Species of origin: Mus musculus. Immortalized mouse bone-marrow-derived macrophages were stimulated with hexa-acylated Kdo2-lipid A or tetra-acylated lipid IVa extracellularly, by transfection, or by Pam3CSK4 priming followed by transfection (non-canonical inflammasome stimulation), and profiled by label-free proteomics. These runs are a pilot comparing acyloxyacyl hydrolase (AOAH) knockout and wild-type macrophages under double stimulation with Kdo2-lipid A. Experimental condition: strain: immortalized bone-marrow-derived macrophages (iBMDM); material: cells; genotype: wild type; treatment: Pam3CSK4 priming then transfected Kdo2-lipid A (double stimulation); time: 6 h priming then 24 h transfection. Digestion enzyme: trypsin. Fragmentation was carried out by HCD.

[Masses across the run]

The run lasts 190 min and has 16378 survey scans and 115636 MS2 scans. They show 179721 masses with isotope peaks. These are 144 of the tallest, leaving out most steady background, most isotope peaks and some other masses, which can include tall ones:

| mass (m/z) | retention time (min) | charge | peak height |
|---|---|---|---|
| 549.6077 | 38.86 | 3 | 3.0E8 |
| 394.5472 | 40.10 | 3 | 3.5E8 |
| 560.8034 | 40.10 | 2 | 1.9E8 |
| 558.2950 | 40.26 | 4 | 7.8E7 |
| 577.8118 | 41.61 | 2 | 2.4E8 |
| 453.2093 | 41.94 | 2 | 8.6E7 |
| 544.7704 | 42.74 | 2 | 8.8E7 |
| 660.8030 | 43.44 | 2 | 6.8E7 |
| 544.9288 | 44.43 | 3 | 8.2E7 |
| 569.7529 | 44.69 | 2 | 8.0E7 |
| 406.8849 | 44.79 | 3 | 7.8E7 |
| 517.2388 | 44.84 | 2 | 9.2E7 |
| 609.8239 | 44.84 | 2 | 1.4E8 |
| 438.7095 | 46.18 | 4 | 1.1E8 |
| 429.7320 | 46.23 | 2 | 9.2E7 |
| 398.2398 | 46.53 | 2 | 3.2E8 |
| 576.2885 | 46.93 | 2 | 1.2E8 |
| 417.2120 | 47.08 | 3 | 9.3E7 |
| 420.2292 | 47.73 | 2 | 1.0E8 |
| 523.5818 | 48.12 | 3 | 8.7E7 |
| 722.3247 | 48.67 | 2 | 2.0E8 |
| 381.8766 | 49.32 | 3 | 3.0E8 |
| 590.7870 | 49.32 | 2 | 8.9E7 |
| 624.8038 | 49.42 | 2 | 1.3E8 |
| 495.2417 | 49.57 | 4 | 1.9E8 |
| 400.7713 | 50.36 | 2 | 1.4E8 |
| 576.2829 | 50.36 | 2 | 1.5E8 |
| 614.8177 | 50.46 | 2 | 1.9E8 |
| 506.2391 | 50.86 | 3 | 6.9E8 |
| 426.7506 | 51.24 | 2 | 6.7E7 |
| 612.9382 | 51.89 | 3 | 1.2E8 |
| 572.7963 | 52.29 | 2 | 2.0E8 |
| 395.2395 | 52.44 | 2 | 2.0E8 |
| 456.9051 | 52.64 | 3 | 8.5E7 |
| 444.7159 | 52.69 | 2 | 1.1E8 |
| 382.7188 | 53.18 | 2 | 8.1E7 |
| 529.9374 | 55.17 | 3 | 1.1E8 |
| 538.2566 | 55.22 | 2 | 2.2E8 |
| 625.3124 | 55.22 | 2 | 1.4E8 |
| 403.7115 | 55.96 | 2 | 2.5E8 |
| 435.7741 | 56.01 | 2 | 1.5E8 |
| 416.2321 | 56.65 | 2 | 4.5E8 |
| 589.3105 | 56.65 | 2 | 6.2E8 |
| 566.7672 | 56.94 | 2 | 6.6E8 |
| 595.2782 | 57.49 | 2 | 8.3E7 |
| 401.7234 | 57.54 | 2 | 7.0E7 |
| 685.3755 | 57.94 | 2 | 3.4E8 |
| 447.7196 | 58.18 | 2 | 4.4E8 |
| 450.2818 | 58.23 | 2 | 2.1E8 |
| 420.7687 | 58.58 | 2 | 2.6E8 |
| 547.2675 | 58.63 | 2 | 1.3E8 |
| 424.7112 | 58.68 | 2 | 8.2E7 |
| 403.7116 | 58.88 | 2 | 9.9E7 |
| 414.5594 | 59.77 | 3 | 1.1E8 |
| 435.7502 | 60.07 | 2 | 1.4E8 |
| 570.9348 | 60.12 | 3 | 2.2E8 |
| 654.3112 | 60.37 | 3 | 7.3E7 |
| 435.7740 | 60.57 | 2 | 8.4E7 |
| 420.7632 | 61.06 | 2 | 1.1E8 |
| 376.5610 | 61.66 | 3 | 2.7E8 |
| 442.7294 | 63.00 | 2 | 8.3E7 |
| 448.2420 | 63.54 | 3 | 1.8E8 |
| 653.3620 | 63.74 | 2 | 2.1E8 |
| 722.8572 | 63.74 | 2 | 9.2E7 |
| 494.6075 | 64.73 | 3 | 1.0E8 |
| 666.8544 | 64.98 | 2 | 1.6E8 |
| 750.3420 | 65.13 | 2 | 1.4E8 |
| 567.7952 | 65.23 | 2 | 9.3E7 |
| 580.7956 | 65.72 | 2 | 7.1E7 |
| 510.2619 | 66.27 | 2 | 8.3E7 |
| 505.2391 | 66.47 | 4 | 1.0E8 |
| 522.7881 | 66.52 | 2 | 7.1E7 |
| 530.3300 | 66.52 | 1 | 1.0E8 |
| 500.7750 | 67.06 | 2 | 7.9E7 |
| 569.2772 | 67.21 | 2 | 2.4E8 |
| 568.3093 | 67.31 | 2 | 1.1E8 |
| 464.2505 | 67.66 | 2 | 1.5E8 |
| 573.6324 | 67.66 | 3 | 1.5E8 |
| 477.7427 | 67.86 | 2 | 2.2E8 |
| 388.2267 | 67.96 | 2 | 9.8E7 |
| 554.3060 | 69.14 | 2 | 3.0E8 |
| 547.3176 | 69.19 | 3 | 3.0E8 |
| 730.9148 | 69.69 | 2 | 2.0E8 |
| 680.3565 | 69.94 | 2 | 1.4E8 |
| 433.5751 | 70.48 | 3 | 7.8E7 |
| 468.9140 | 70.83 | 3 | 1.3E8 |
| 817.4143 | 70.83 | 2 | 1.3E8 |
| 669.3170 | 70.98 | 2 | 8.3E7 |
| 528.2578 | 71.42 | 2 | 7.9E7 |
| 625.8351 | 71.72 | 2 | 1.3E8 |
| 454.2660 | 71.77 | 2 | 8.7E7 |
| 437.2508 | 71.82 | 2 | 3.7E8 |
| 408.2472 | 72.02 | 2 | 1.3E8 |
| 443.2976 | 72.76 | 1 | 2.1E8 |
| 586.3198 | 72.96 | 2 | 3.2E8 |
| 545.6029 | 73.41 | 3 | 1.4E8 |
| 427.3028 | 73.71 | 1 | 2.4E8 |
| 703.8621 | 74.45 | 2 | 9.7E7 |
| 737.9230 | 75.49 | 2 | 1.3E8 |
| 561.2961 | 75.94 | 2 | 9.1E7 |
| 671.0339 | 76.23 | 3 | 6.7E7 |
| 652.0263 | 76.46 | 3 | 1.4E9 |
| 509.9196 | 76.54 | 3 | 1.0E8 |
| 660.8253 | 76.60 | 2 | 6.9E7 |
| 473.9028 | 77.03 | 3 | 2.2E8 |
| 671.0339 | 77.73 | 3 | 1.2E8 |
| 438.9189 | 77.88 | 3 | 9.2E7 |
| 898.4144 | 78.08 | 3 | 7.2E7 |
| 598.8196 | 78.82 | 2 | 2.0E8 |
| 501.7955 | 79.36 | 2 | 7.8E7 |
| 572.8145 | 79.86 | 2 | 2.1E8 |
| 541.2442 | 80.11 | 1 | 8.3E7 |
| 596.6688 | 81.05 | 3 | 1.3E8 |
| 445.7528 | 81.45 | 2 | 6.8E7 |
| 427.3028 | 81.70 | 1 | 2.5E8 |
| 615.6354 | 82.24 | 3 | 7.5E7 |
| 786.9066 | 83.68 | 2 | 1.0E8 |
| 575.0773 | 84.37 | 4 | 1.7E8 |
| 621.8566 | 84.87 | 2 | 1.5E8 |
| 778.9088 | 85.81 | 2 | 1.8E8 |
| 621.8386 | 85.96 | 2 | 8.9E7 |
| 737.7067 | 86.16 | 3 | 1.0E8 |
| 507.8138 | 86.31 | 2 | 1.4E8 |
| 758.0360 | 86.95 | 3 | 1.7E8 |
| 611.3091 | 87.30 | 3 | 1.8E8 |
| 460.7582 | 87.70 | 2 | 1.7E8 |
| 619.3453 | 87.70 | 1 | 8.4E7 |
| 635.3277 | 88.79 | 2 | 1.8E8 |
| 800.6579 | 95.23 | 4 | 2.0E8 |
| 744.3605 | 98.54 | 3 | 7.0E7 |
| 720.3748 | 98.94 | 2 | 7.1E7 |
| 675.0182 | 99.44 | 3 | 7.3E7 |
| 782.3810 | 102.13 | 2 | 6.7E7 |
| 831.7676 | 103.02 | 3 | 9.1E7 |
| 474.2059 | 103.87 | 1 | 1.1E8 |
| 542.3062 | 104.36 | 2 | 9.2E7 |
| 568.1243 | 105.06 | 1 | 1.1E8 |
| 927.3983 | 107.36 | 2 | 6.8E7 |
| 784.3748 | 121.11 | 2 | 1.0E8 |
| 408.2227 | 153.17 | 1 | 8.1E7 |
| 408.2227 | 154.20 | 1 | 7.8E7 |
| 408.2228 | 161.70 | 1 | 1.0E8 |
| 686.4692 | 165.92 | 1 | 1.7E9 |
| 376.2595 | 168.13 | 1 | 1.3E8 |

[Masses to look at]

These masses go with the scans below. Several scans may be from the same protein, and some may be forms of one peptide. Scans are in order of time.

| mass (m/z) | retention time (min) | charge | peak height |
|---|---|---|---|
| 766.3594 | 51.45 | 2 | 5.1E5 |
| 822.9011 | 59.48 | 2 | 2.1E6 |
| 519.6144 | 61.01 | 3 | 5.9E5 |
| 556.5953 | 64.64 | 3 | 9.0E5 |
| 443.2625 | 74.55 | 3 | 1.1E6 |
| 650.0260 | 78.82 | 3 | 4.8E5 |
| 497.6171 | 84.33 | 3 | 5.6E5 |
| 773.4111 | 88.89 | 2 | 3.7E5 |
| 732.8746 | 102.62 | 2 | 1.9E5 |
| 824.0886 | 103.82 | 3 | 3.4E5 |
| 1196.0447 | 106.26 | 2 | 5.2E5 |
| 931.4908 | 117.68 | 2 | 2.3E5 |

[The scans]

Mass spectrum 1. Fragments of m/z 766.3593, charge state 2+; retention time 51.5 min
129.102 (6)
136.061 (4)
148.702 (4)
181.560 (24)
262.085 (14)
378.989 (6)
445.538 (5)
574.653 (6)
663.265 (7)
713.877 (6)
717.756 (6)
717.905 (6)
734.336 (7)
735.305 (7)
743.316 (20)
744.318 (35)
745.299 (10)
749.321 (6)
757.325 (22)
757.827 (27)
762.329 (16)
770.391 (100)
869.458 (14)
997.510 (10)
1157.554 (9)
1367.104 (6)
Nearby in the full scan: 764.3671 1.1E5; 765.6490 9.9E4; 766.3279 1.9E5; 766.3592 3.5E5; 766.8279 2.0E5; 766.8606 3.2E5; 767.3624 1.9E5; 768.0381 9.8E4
Peak annotations: 770.391 (y7), 869.458 (y8 +V), 997.510 (y9 +Q), 1157.554 (y10 +C[+57.0215]), 262.085 (b2 +TC[+57.0215]), 663.265 (b5 +LC[+57.0215]Q), 762.329 (b6 +V), 744.318 (b6-H2O), 745.299 (b6-NH3), 734.336 (a6)
Suggested sequence: TC[+57.0215]LC[+57.0215]QVPQNAANR
Confidence: 90%
Next best: none close
Protein: Alanine--tRNA ligase, cytoplasmic (Aars1, Q8BGQ7)

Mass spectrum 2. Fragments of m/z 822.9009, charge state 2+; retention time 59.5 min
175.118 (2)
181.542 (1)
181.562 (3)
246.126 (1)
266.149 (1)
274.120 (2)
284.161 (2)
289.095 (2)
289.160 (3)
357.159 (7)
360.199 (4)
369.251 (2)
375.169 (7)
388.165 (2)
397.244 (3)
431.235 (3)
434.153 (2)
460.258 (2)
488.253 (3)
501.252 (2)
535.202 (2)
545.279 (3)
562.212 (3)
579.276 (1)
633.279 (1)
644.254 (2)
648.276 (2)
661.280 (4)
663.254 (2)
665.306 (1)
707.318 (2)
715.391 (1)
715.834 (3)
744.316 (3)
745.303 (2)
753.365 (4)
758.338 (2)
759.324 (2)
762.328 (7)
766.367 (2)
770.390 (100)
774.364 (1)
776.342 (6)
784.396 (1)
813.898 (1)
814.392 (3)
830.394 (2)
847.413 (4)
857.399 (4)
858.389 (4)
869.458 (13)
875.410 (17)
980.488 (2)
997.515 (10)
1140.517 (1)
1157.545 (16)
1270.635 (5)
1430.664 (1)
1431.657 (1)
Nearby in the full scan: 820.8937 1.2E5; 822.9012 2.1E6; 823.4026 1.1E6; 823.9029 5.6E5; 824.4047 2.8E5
Relative to scan 1, the neutral mass is about 113.08 Da heavier. The peaks in common include that scan's y7, y8, y9 and y10. Moved by the same mass: scan 1's b2 to 375.169 (b3 here), b5 to 776.342 (b6 here), b6 to 875.410 (b7 here).
Peak annotations: 175.118 (y1 +R), 289.160 (y2 +N), 360.199 (y3 +A), 431.235 (y4 +A), 545.279 (y5 +N), 770.390 (y7 +PQ), 869.458 (y8 +V), 997.515 (y9 +Q), 1157.545 (y10 +C[+57.0215]), 579.276 (y10++), 1270.635 (y11 +L), 1430.664 (y12 +C[+57.0215]), 715.834 (y12++), 375.169 (b3 +ITC[+57.0215]), 488.253 (b4 +L), 776.342 (b6 +C[+57.0215]Q), 875.410 (b7 +V), 753.365 (y7-NH3), 980.488 (y9-NH3), 1140.517 (y10-NH3), 707.318 (y12-NH3++), 357.159 (b3-H2O), 758.338 (b6-H2O), 857.399 (b7-H2O), 858.389 (b7-NH3), 460.258 (a4), 847.413 (a7), 813.898 (parent-H2O++), 814.392 (parent-NH3++), 246.126 (internal-C[+57.0215]L-CO), 274.120 (internal-C[+57.0215]L), 289.095 (internal-C[+57.0215]Q), 388.165 (internal-C[+57.0215]QV), 434.153 (internal-C[+57.0215]LC[+57.0215]), 501.252 (internal-LC[+57.0215]QV), 535.202 (internal-TC[+57.0215]LC[+57.0215]), 562.212 (internal-C[+57.0215]LC[+57.0215]Q), 1431.657 (y12 iso1)
Suggested sequence: ITC[+57.0215]LC[+57.0215]QVPQNAANR
Confidence: 99%
Next best: none close
Protein: Alanine--tRNA ligase, cytoplasmic (Aars1, Q8BGQ7)

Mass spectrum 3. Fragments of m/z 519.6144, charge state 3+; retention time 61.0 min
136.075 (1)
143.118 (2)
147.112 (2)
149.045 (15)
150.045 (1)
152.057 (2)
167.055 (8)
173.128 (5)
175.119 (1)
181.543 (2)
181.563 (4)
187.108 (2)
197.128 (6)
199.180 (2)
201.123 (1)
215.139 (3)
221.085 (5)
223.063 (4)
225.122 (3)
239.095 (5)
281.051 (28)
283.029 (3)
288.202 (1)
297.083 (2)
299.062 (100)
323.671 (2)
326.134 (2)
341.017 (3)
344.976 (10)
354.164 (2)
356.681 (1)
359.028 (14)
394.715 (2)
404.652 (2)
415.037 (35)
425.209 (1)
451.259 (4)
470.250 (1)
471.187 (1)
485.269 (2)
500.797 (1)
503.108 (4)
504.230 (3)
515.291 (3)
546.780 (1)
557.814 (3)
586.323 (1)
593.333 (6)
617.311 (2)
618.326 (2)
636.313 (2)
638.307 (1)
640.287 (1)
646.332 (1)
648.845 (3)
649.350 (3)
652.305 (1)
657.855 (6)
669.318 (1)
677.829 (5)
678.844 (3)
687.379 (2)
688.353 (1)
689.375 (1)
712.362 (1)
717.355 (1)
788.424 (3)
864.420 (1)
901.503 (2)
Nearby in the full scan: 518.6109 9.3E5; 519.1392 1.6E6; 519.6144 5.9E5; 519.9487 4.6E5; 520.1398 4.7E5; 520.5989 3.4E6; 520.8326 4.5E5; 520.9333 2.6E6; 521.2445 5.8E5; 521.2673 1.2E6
Peak annotations: 147.112 (y1 +K), 515.291 (y4 +PDR), 586.323 (y5 +A), 687.379 (y6 +T), 788.424 (y7 +T), 394.715 (y7++), 901.503 (y8 +L), 451.259 (y8++), 500.797 (y9++ +V), 557.814 (y10++ +N), 593.333 (y11++ +A), 657.855 (y12++ +E), 648.845 (y12-H2O++), 225.122 (b2-H2O), 354.164 (b3-H2O), 638.307 (b6-H2O), 215.139 (a2), 649.350 (y12-H2O++ iso1)
Suggested sequence: ELEANVLTTAPDRK
Confidence: 90%
Next best: none close
Protein: Structural maintenance of chromosomes protein 4 (Smc4, Q8CG47)

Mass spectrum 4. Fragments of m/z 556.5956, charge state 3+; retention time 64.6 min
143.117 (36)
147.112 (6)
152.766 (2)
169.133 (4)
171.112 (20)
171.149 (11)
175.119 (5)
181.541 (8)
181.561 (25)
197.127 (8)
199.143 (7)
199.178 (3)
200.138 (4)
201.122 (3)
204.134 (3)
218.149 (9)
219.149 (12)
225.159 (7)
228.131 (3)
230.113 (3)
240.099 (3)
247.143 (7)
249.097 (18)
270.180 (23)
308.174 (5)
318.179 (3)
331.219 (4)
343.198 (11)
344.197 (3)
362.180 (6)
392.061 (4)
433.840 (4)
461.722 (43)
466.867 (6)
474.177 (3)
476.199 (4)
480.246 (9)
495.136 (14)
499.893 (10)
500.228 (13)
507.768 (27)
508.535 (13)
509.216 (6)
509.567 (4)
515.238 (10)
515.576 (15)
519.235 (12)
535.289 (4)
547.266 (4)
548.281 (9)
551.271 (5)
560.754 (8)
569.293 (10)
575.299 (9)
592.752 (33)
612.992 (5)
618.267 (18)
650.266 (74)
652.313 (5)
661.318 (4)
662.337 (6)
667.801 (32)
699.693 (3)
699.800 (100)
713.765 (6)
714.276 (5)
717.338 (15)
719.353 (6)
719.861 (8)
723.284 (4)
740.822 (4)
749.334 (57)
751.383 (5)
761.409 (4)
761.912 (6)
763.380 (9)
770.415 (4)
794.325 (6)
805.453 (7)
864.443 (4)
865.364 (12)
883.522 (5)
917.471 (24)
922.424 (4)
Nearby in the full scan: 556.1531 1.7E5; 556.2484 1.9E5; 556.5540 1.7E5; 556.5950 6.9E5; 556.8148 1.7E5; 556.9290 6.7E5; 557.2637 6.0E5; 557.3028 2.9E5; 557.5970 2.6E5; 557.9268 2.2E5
Peak annotations: 175.119 (y1 +R), 331.219 (y2 +R), 461.722 (y7++), 519.235 (y8++ +N[+0.9840]), 592.752 (y9++ +M[+15.9949]), 650.266 (y10++ +D), 699.800 (y11++ +V), 466.867 (y11+++), 749.334 (y12++ +V), 499.893 (y12+++), 171.112 (b2 +GL), 270.180 (b3 +V), 560.754 (y9-CH4SO++), 618.267 (y10-CH4SO++), 667.801 (y11-CH4SO++), 717.338 (y12-CH4SO++), 740.822 (y12-NH3++), 143.117 (a2), 171.149 (internal-VV-CO), 199.143 (internal-VV), 500.228 (y12+++ iso1)
Suggested sequence: GLVVDM[+15.9949]N[+0.9840]GFEEERR
Confidence: 99%
Next best: none close
Protein: Alanine--tRNA ligase, cytoplasmic (Aars1, Q8BGQ7)

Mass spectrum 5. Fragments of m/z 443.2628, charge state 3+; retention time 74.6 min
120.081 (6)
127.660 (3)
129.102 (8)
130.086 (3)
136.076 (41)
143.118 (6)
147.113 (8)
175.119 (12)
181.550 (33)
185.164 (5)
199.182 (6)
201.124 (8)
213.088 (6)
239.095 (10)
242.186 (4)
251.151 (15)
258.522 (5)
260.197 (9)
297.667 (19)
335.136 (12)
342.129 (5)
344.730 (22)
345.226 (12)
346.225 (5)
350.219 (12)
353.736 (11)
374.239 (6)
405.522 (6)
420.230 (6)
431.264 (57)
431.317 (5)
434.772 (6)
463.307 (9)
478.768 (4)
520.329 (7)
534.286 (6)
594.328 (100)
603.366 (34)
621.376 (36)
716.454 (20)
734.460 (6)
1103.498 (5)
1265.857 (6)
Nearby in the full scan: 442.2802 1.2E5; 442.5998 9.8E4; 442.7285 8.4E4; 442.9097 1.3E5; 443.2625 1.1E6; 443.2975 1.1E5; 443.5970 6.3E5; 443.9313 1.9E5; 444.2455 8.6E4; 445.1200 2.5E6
Peak annotations: 147.113 (y1 +K), 260.197 (y2 +L), 374.239 (y3 +N), 431.264 (y4 +G), 594.328 (y5 +Y), 297.667 (y5++), 350.219 (b3 +VLH), 463.307 (b4 +I), 520.329 (b5 +G), 621.376 (b6 +T), 734.460 (b7 +I), 129.102 (y1-H2O), 130.086 (y1-NH3), 242.186 (y2-H2O), 603.366 (b6-H2O), 716.454 (b7-H2O), 185.164 (a2), 251.151 (internal-LH), 335.136 (internal-YGN), 136.076 (imm Y)
Suggested sequence: VLHIGTIYGNLK
Confidence: 99%
Next best: none close
Protein: Alanine--tRNA ligase, cytoplasmic (Aars1, Q8BGQ7)

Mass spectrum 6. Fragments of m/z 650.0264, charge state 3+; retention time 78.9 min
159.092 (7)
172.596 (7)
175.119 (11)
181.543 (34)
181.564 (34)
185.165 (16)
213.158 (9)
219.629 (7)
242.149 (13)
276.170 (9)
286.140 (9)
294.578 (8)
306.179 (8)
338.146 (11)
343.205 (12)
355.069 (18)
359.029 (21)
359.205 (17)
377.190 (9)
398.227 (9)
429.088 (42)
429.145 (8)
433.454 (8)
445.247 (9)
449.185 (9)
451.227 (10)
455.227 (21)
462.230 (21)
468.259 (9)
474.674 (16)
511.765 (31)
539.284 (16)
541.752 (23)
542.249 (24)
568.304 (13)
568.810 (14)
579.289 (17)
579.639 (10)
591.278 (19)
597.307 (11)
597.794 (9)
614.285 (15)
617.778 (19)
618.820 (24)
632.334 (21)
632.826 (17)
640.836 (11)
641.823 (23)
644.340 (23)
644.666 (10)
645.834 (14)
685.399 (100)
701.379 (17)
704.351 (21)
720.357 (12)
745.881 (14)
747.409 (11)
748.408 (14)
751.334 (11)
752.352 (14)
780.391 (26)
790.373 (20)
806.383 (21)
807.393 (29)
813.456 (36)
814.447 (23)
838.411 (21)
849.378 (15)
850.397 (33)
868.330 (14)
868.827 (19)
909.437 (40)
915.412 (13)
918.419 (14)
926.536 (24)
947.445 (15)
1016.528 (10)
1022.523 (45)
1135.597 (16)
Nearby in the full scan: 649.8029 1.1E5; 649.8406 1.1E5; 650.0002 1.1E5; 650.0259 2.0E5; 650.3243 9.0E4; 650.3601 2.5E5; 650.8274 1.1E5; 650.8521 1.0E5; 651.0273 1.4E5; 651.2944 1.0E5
Peak annotations: 175.119 (y1 +R), 685.399 (y6), 343.205 (y6++), 813.456 (y7 +Q), 926.536 (y8 +L), 909.437 (b9), 455.227 (b9++), 1022.523 (b10 +L), 511.765 (b10++), 1135.597 (b11 +L), 568.304 (b11++), 632.334 (b12++ +Q), 398.227 (y7-H2O++), 644.340 (parent-NH3+++), 568.810 (b11++ iso1)
Suggested sequence: ARTEPPAEGLLQPVNLSR
Confidence: 90%
Next best: none close
Protein: Nucleolar protein 6 (Nol6, Q8R5K4)

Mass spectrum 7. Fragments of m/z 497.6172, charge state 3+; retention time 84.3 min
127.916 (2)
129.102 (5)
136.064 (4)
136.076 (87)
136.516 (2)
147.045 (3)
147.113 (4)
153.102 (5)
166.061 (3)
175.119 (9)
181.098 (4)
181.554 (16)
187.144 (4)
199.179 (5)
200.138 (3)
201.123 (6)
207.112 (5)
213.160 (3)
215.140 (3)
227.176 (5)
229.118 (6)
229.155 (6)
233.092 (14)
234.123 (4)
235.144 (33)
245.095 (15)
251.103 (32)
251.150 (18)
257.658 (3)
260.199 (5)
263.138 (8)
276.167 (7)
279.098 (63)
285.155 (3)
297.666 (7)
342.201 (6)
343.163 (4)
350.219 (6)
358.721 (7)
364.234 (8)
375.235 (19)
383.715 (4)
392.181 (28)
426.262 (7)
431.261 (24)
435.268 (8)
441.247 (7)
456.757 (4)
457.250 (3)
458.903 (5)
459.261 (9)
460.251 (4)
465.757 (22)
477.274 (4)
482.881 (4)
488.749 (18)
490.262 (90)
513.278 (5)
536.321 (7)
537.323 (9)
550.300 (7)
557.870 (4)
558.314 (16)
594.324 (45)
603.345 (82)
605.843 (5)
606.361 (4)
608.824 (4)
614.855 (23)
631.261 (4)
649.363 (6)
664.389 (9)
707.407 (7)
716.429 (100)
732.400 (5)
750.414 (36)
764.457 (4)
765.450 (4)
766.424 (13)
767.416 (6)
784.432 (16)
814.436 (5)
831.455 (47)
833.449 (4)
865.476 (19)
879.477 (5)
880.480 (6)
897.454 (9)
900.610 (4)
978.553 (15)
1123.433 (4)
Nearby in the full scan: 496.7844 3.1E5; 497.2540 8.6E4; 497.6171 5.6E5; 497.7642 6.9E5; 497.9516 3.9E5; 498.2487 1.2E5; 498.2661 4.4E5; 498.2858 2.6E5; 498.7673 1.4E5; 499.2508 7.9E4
Relative to scan 5, this peptide measures about 163.06 Da heavier. Shared peaks include scan 5's y1, y2, y4, y5 and y5++. Moved by the same mass: scan 5's b3 to 513.278 (b4 here), b6 to 784.432 (b7 here).
Peak annotations: 147.113 (y1 +K), 260.199 (y2 +L), 431.261 (y4 +GN), 594.324 (y5 +Y), 297.666 (y5++), 707.407 (y6 +I), 865.476 (y8 +GT), 978.553 (y9 +I), 558.314 (y10++ +H), 614.855 (y11++ +L), 664.389 (y12++ +V), 263.138 (b2 +YV), 513.278 (b4 +LH), 342.201 (b6++ +IG), 784.432 (b7 +T), 129.102 (y1-H2O), 605.843 (y11-H2O++), 766.424 (b7-H2O), 383.715 (b7-H2O++), 550.300 (b10-H2O++), 235.144 (a2), 285.155 (internal-GNL), 350.219 (internal-VLH), 364.234 (internal-LHI), 136.076 (imm Y)
Suggested sequence: YVLHIGTIYGNLK
Confidence: 99%
Next best: none close
Protein: Alanine--tRNA ligase, cytoplasmic (Aars1, Q8BGQ7)

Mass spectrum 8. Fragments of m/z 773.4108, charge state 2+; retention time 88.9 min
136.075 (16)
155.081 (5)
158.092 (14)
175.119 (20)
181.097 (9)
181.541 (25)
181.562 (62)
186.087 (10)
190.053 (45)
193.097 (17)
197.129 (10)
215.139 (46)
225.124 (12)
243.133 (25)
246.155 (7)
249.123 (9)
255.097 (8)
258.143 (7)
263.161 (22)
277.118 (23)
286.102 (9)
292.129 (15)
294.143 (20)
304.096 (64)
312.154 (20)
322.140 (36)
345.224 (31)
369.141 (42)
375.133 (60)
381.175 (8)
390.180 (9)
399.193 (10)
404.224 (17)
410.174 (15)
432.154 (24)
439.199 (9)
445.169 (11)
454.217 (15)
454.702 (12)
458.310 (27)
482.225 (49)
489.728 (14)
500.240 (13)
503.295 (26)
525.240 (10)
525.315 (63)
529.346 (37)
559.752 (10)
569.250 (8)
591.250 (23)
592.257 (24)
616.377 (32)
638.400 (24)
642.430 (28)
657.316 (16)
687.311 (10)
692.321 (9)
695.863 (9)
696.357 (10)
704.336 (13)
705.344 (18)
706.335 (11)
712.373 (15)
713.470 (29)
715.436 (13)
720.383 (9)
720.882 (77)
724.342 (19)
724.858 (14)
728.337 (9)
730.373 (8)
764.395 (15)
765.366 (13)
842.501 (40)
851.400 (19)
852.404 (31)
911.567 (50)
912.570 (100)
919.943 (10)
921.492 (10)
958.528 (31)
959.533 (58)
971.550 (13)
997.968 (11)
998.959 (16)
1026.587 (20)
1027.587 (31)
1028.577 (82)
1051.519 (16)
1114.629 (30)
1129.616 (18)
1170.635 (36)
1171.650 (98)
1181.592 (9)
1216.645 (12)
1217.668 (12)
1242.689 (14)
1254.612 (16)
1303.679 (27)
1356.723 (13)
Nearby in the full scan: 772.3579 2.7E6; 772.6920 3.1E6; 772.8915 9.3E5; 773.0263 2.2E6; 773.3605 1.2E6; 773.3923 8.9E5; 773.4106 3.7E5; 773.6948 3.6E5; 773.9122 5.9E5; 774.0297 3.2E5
Peak annotations: 175.119 (y1 +R), 345.224 (y3 +AV), 458.310 (y4 +L), 529.346 (y5 +A), 642.430 (y6 +L), 713.470 (y7 +A), 842.501 (y8 +E), 971.550 (y9 +E), 1028.577 (y10 +G), 1129.616 (y11 +T), 1216.645 (y12 +S), 1303.679 (y13 +S), 243.133 (b2 +EI), 158.092 (y1-NH3), 225.124 (b2-H2O), 312.154 (b3-H2O), 399.193 (b4-H2O), 500.240 (b5-H2O), 1254.612 (b13-H2O), 215.139 (a2), 764.395 (parent-H2O++)
Suggested sequence: EISSTGEEALALAVR
Confidence: 99%
Next best: none close
Protein: Nucleolar protein 6 (Nol6, Q8R5K4)

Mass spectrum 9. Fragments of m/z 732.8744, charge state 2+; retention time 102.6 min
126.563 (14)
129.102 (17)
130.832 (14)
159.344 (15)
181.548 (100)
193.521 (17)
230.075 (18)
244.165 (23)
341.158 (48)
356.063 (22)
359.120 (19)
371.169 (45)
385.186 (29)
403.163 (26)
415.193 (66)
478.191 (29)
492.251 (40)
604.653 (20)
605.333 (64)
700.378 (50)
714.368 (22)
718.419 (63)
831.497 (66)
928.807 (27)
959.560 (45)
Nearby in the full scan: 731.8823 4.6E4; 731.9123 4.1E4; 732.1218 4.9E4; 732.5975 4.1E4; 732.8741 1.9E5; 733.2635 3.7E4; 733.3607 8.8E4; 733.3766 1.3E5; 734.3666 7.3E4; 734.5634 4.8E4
Peak annotations: 244.165 (y2 +PK), 492.251 (y4 +M[+15.9949]T), 605.333 (y5 +L), 718.419 (y6 +L), 831.497 (y7 +L), 959.560 (y8 +Q), 359.120 (b4), 129.102 (y1-H2O)
Suggested sequence: ADDGFQLLLM[+15.9949]TPK
Confidence: 99%
Next best: none close
Protein: Nucleolar protein 6 (Nol6, Q8R5K4)

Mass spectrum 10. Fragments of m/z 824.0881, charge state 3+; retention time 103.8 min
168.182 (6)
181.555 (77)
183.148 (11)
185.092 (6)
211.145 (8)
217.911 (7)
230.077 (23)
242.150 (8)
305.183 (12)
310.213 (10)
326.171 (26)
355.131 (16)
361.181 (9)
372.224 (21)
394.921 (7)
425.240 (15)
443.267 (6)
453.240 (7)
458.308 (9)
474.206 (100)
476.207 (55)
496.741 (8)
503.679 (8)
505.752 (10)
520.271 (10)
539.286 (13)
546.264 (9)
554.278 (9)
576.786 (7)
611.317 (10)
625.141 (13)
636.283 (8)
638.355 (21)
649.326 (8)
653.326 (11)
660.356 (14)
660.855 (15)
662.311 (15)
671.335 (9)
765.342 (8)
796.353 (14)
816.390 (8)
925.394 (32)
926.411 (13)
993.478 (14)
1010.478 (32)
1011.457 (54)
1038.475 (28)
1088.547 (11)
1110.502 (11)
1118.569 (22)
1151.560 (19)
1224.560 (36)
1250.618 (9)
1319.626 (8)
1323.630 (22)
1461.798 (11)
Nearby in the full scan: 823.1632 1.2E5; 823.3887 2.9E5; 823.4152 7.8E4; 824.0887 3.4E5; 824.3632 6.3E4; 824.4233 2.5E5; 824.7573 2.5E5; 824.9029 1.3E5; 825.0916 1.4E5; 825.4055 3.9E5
Peak annotations: 305.183 (y3 +SAK), 520.271 (y6 +SGA), 796.353 (y8 +M[+15.9949]E), 925.394 (y9 +E), 1038.475 (y10 +L), 1151.560 (y11 +I), 1250.618 (y12 +V), 242.150 (b2 +QL), 671.335 (b6), 1010.478 (b9 +PNQ), 453.240 (b4-NH3), 539.286 (b5-H2O), 653.326 (b6-H2O), 310.213 (internal-PLV)
Suggested sequence: QLIDSNPNQPLVILEM[+15.9949]ESGASAK
Confidence: 99%
Next best: none close
Protein: Alanine--tRNA ligase, cytoplasmic (Aars1, Q8BGQ7)

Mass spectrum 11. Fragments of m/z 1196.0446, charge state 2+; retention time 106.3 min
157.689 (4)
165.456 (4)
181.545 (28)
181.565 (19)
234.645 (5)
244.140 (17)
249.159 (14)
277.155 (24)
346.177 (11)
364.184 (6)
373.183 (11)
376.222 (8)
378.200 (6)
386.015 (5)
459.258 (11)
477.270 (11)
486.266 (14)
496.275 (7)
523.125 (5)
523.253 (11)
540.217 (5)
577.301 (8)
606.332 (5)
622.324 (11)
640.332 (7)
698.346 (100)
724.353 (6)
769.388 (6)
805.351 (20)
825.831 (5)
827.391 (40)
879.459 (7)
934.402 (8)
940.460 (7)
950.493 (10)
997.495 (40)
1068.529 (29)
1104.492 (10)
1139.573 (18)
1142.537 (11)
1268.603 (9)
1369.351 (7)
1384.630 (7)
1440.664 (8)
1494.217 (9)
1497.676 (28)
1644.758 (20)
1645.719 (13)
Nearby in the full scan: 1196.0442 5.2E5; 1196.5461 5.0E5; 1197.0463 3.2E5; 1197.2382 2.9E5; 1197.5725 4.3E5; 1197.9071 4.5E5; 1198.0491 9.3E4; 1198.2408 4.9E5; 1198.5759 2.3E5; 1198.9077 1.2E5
Peak annotations: 805.351 (y6), 934.402 (y7 +E), 1104.492 (y9 +GL), 277.155 (b2 +LY), 376.222 (b3 +V), 477.270 (b4 +T), 640.332 (b5 +Y), 459.258 (b4-H2O), 622.324 (b5-H2O), 769.388 (b6-H2O), 249.159 (a2)
Suggested sequence: LYVTYFGGDEAAGLEP[+15.9949]DLEC[+57.0215]R
Confidence: 35%
Next best: another sequence or form - 65%
Protein: Alanine--tRNA ligase, cytoplasmic (Aars1, Q8BGQ7), if the peptide is right

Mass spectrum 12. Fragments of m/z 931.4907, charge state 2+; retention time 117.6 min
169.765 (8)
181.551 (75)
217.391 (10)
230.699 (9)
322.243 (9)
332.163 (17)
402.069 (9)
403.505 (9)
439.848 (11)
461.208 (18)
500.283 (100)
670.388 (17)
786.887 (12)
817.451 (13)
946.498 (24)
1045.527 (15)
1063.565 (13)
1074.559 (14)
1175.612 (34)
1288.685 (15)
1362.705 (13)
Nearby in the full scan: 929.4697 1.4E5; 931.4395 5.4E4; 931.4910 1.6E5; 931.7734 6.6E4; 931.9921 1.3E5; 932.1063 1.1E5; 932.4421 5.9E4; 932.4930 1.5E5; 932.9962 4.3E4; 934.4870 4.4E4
Peak annotations: 500.283 (y4), 670.388 (y6 +GI), 817.451 (y7 +F), 946.498 (y8 +E), 1074.559 (y9 +Q), 1175.612 (y10 +T), 1288.685 (y11 +L), 332.163 (b3 +M[+15.9949]AL), 461.208 (b4 +E), 1045.527 (b9), 1362.705 (b12 +FGI)
Suggested sequence: M[+15.9949]ALELLTQEFGIPVER
Confidence: 99%
Next best: none close
Protein: Alanine--tRNA ligase, cytoplasmic (Aars1, Q8BGQ7)

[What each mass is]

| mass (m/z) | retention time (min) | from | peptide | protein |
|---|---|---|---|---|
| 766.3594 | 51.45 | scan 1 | TC[+57.0215]LC[+57.0215]QVPQNAANR | Aars1 |
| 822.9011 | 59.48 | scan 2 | ITC[+57.0215]LC[+57.0215]QVPQNAANR | Aars1 |
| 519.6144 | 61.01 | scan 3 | ELEANVLTTAPDRK | Smc4 |
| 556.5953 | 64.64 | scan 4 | GLVVDM[+15.9949]N[+0.9840]GFEEERR | Aars1 |
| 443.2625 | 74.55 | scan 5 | VLHIGTIYGNLK | Aars1 |
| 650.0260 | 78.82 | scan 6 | ARTEPPAEGLLQPVNLSR | Nol6 |
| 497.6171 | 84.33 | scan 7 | YVLHIGTIYGNLK | Aars1 |
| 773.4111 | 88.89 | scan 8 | EISSTGEEALALAVR | Nol6 |
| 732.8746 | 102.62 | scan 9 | ADDGFQLLLM[+15.9949]TPK | Nol6 |
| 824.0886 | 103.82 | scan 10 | QLIDSNPNQPLVILEM[+15.9949]ESGASAK | Aars1 |
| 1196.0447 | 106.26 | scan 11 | LYVTYFGGDEAAGLEP[+15.9949]DLEC[+57.0215]R (only a guess) | Aars1, if the peptide is right |
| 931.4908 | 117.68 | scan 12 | M[+15.9949]ALELLTQEFGIPVER | Aars1 |

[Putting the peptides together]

- Scans 1, 2, 4, 5, 7, 10 and 12: 7 peptides of Alanine--tRNA ligase, cytoplasmic (Aars1, Q8BGQ7). These scans cover residues 117-132, 433-446, 572-584, 847-869 and 899-912 of its 968 residues. Scan 11 may belong here too.
- Scans 6, 8 and 9: 3 peptides of Nucleolar protein 6 (Nol6, Q8R5K4). These scans cover residues 49-66, 458-470 and 656-670 of its 1152 residues.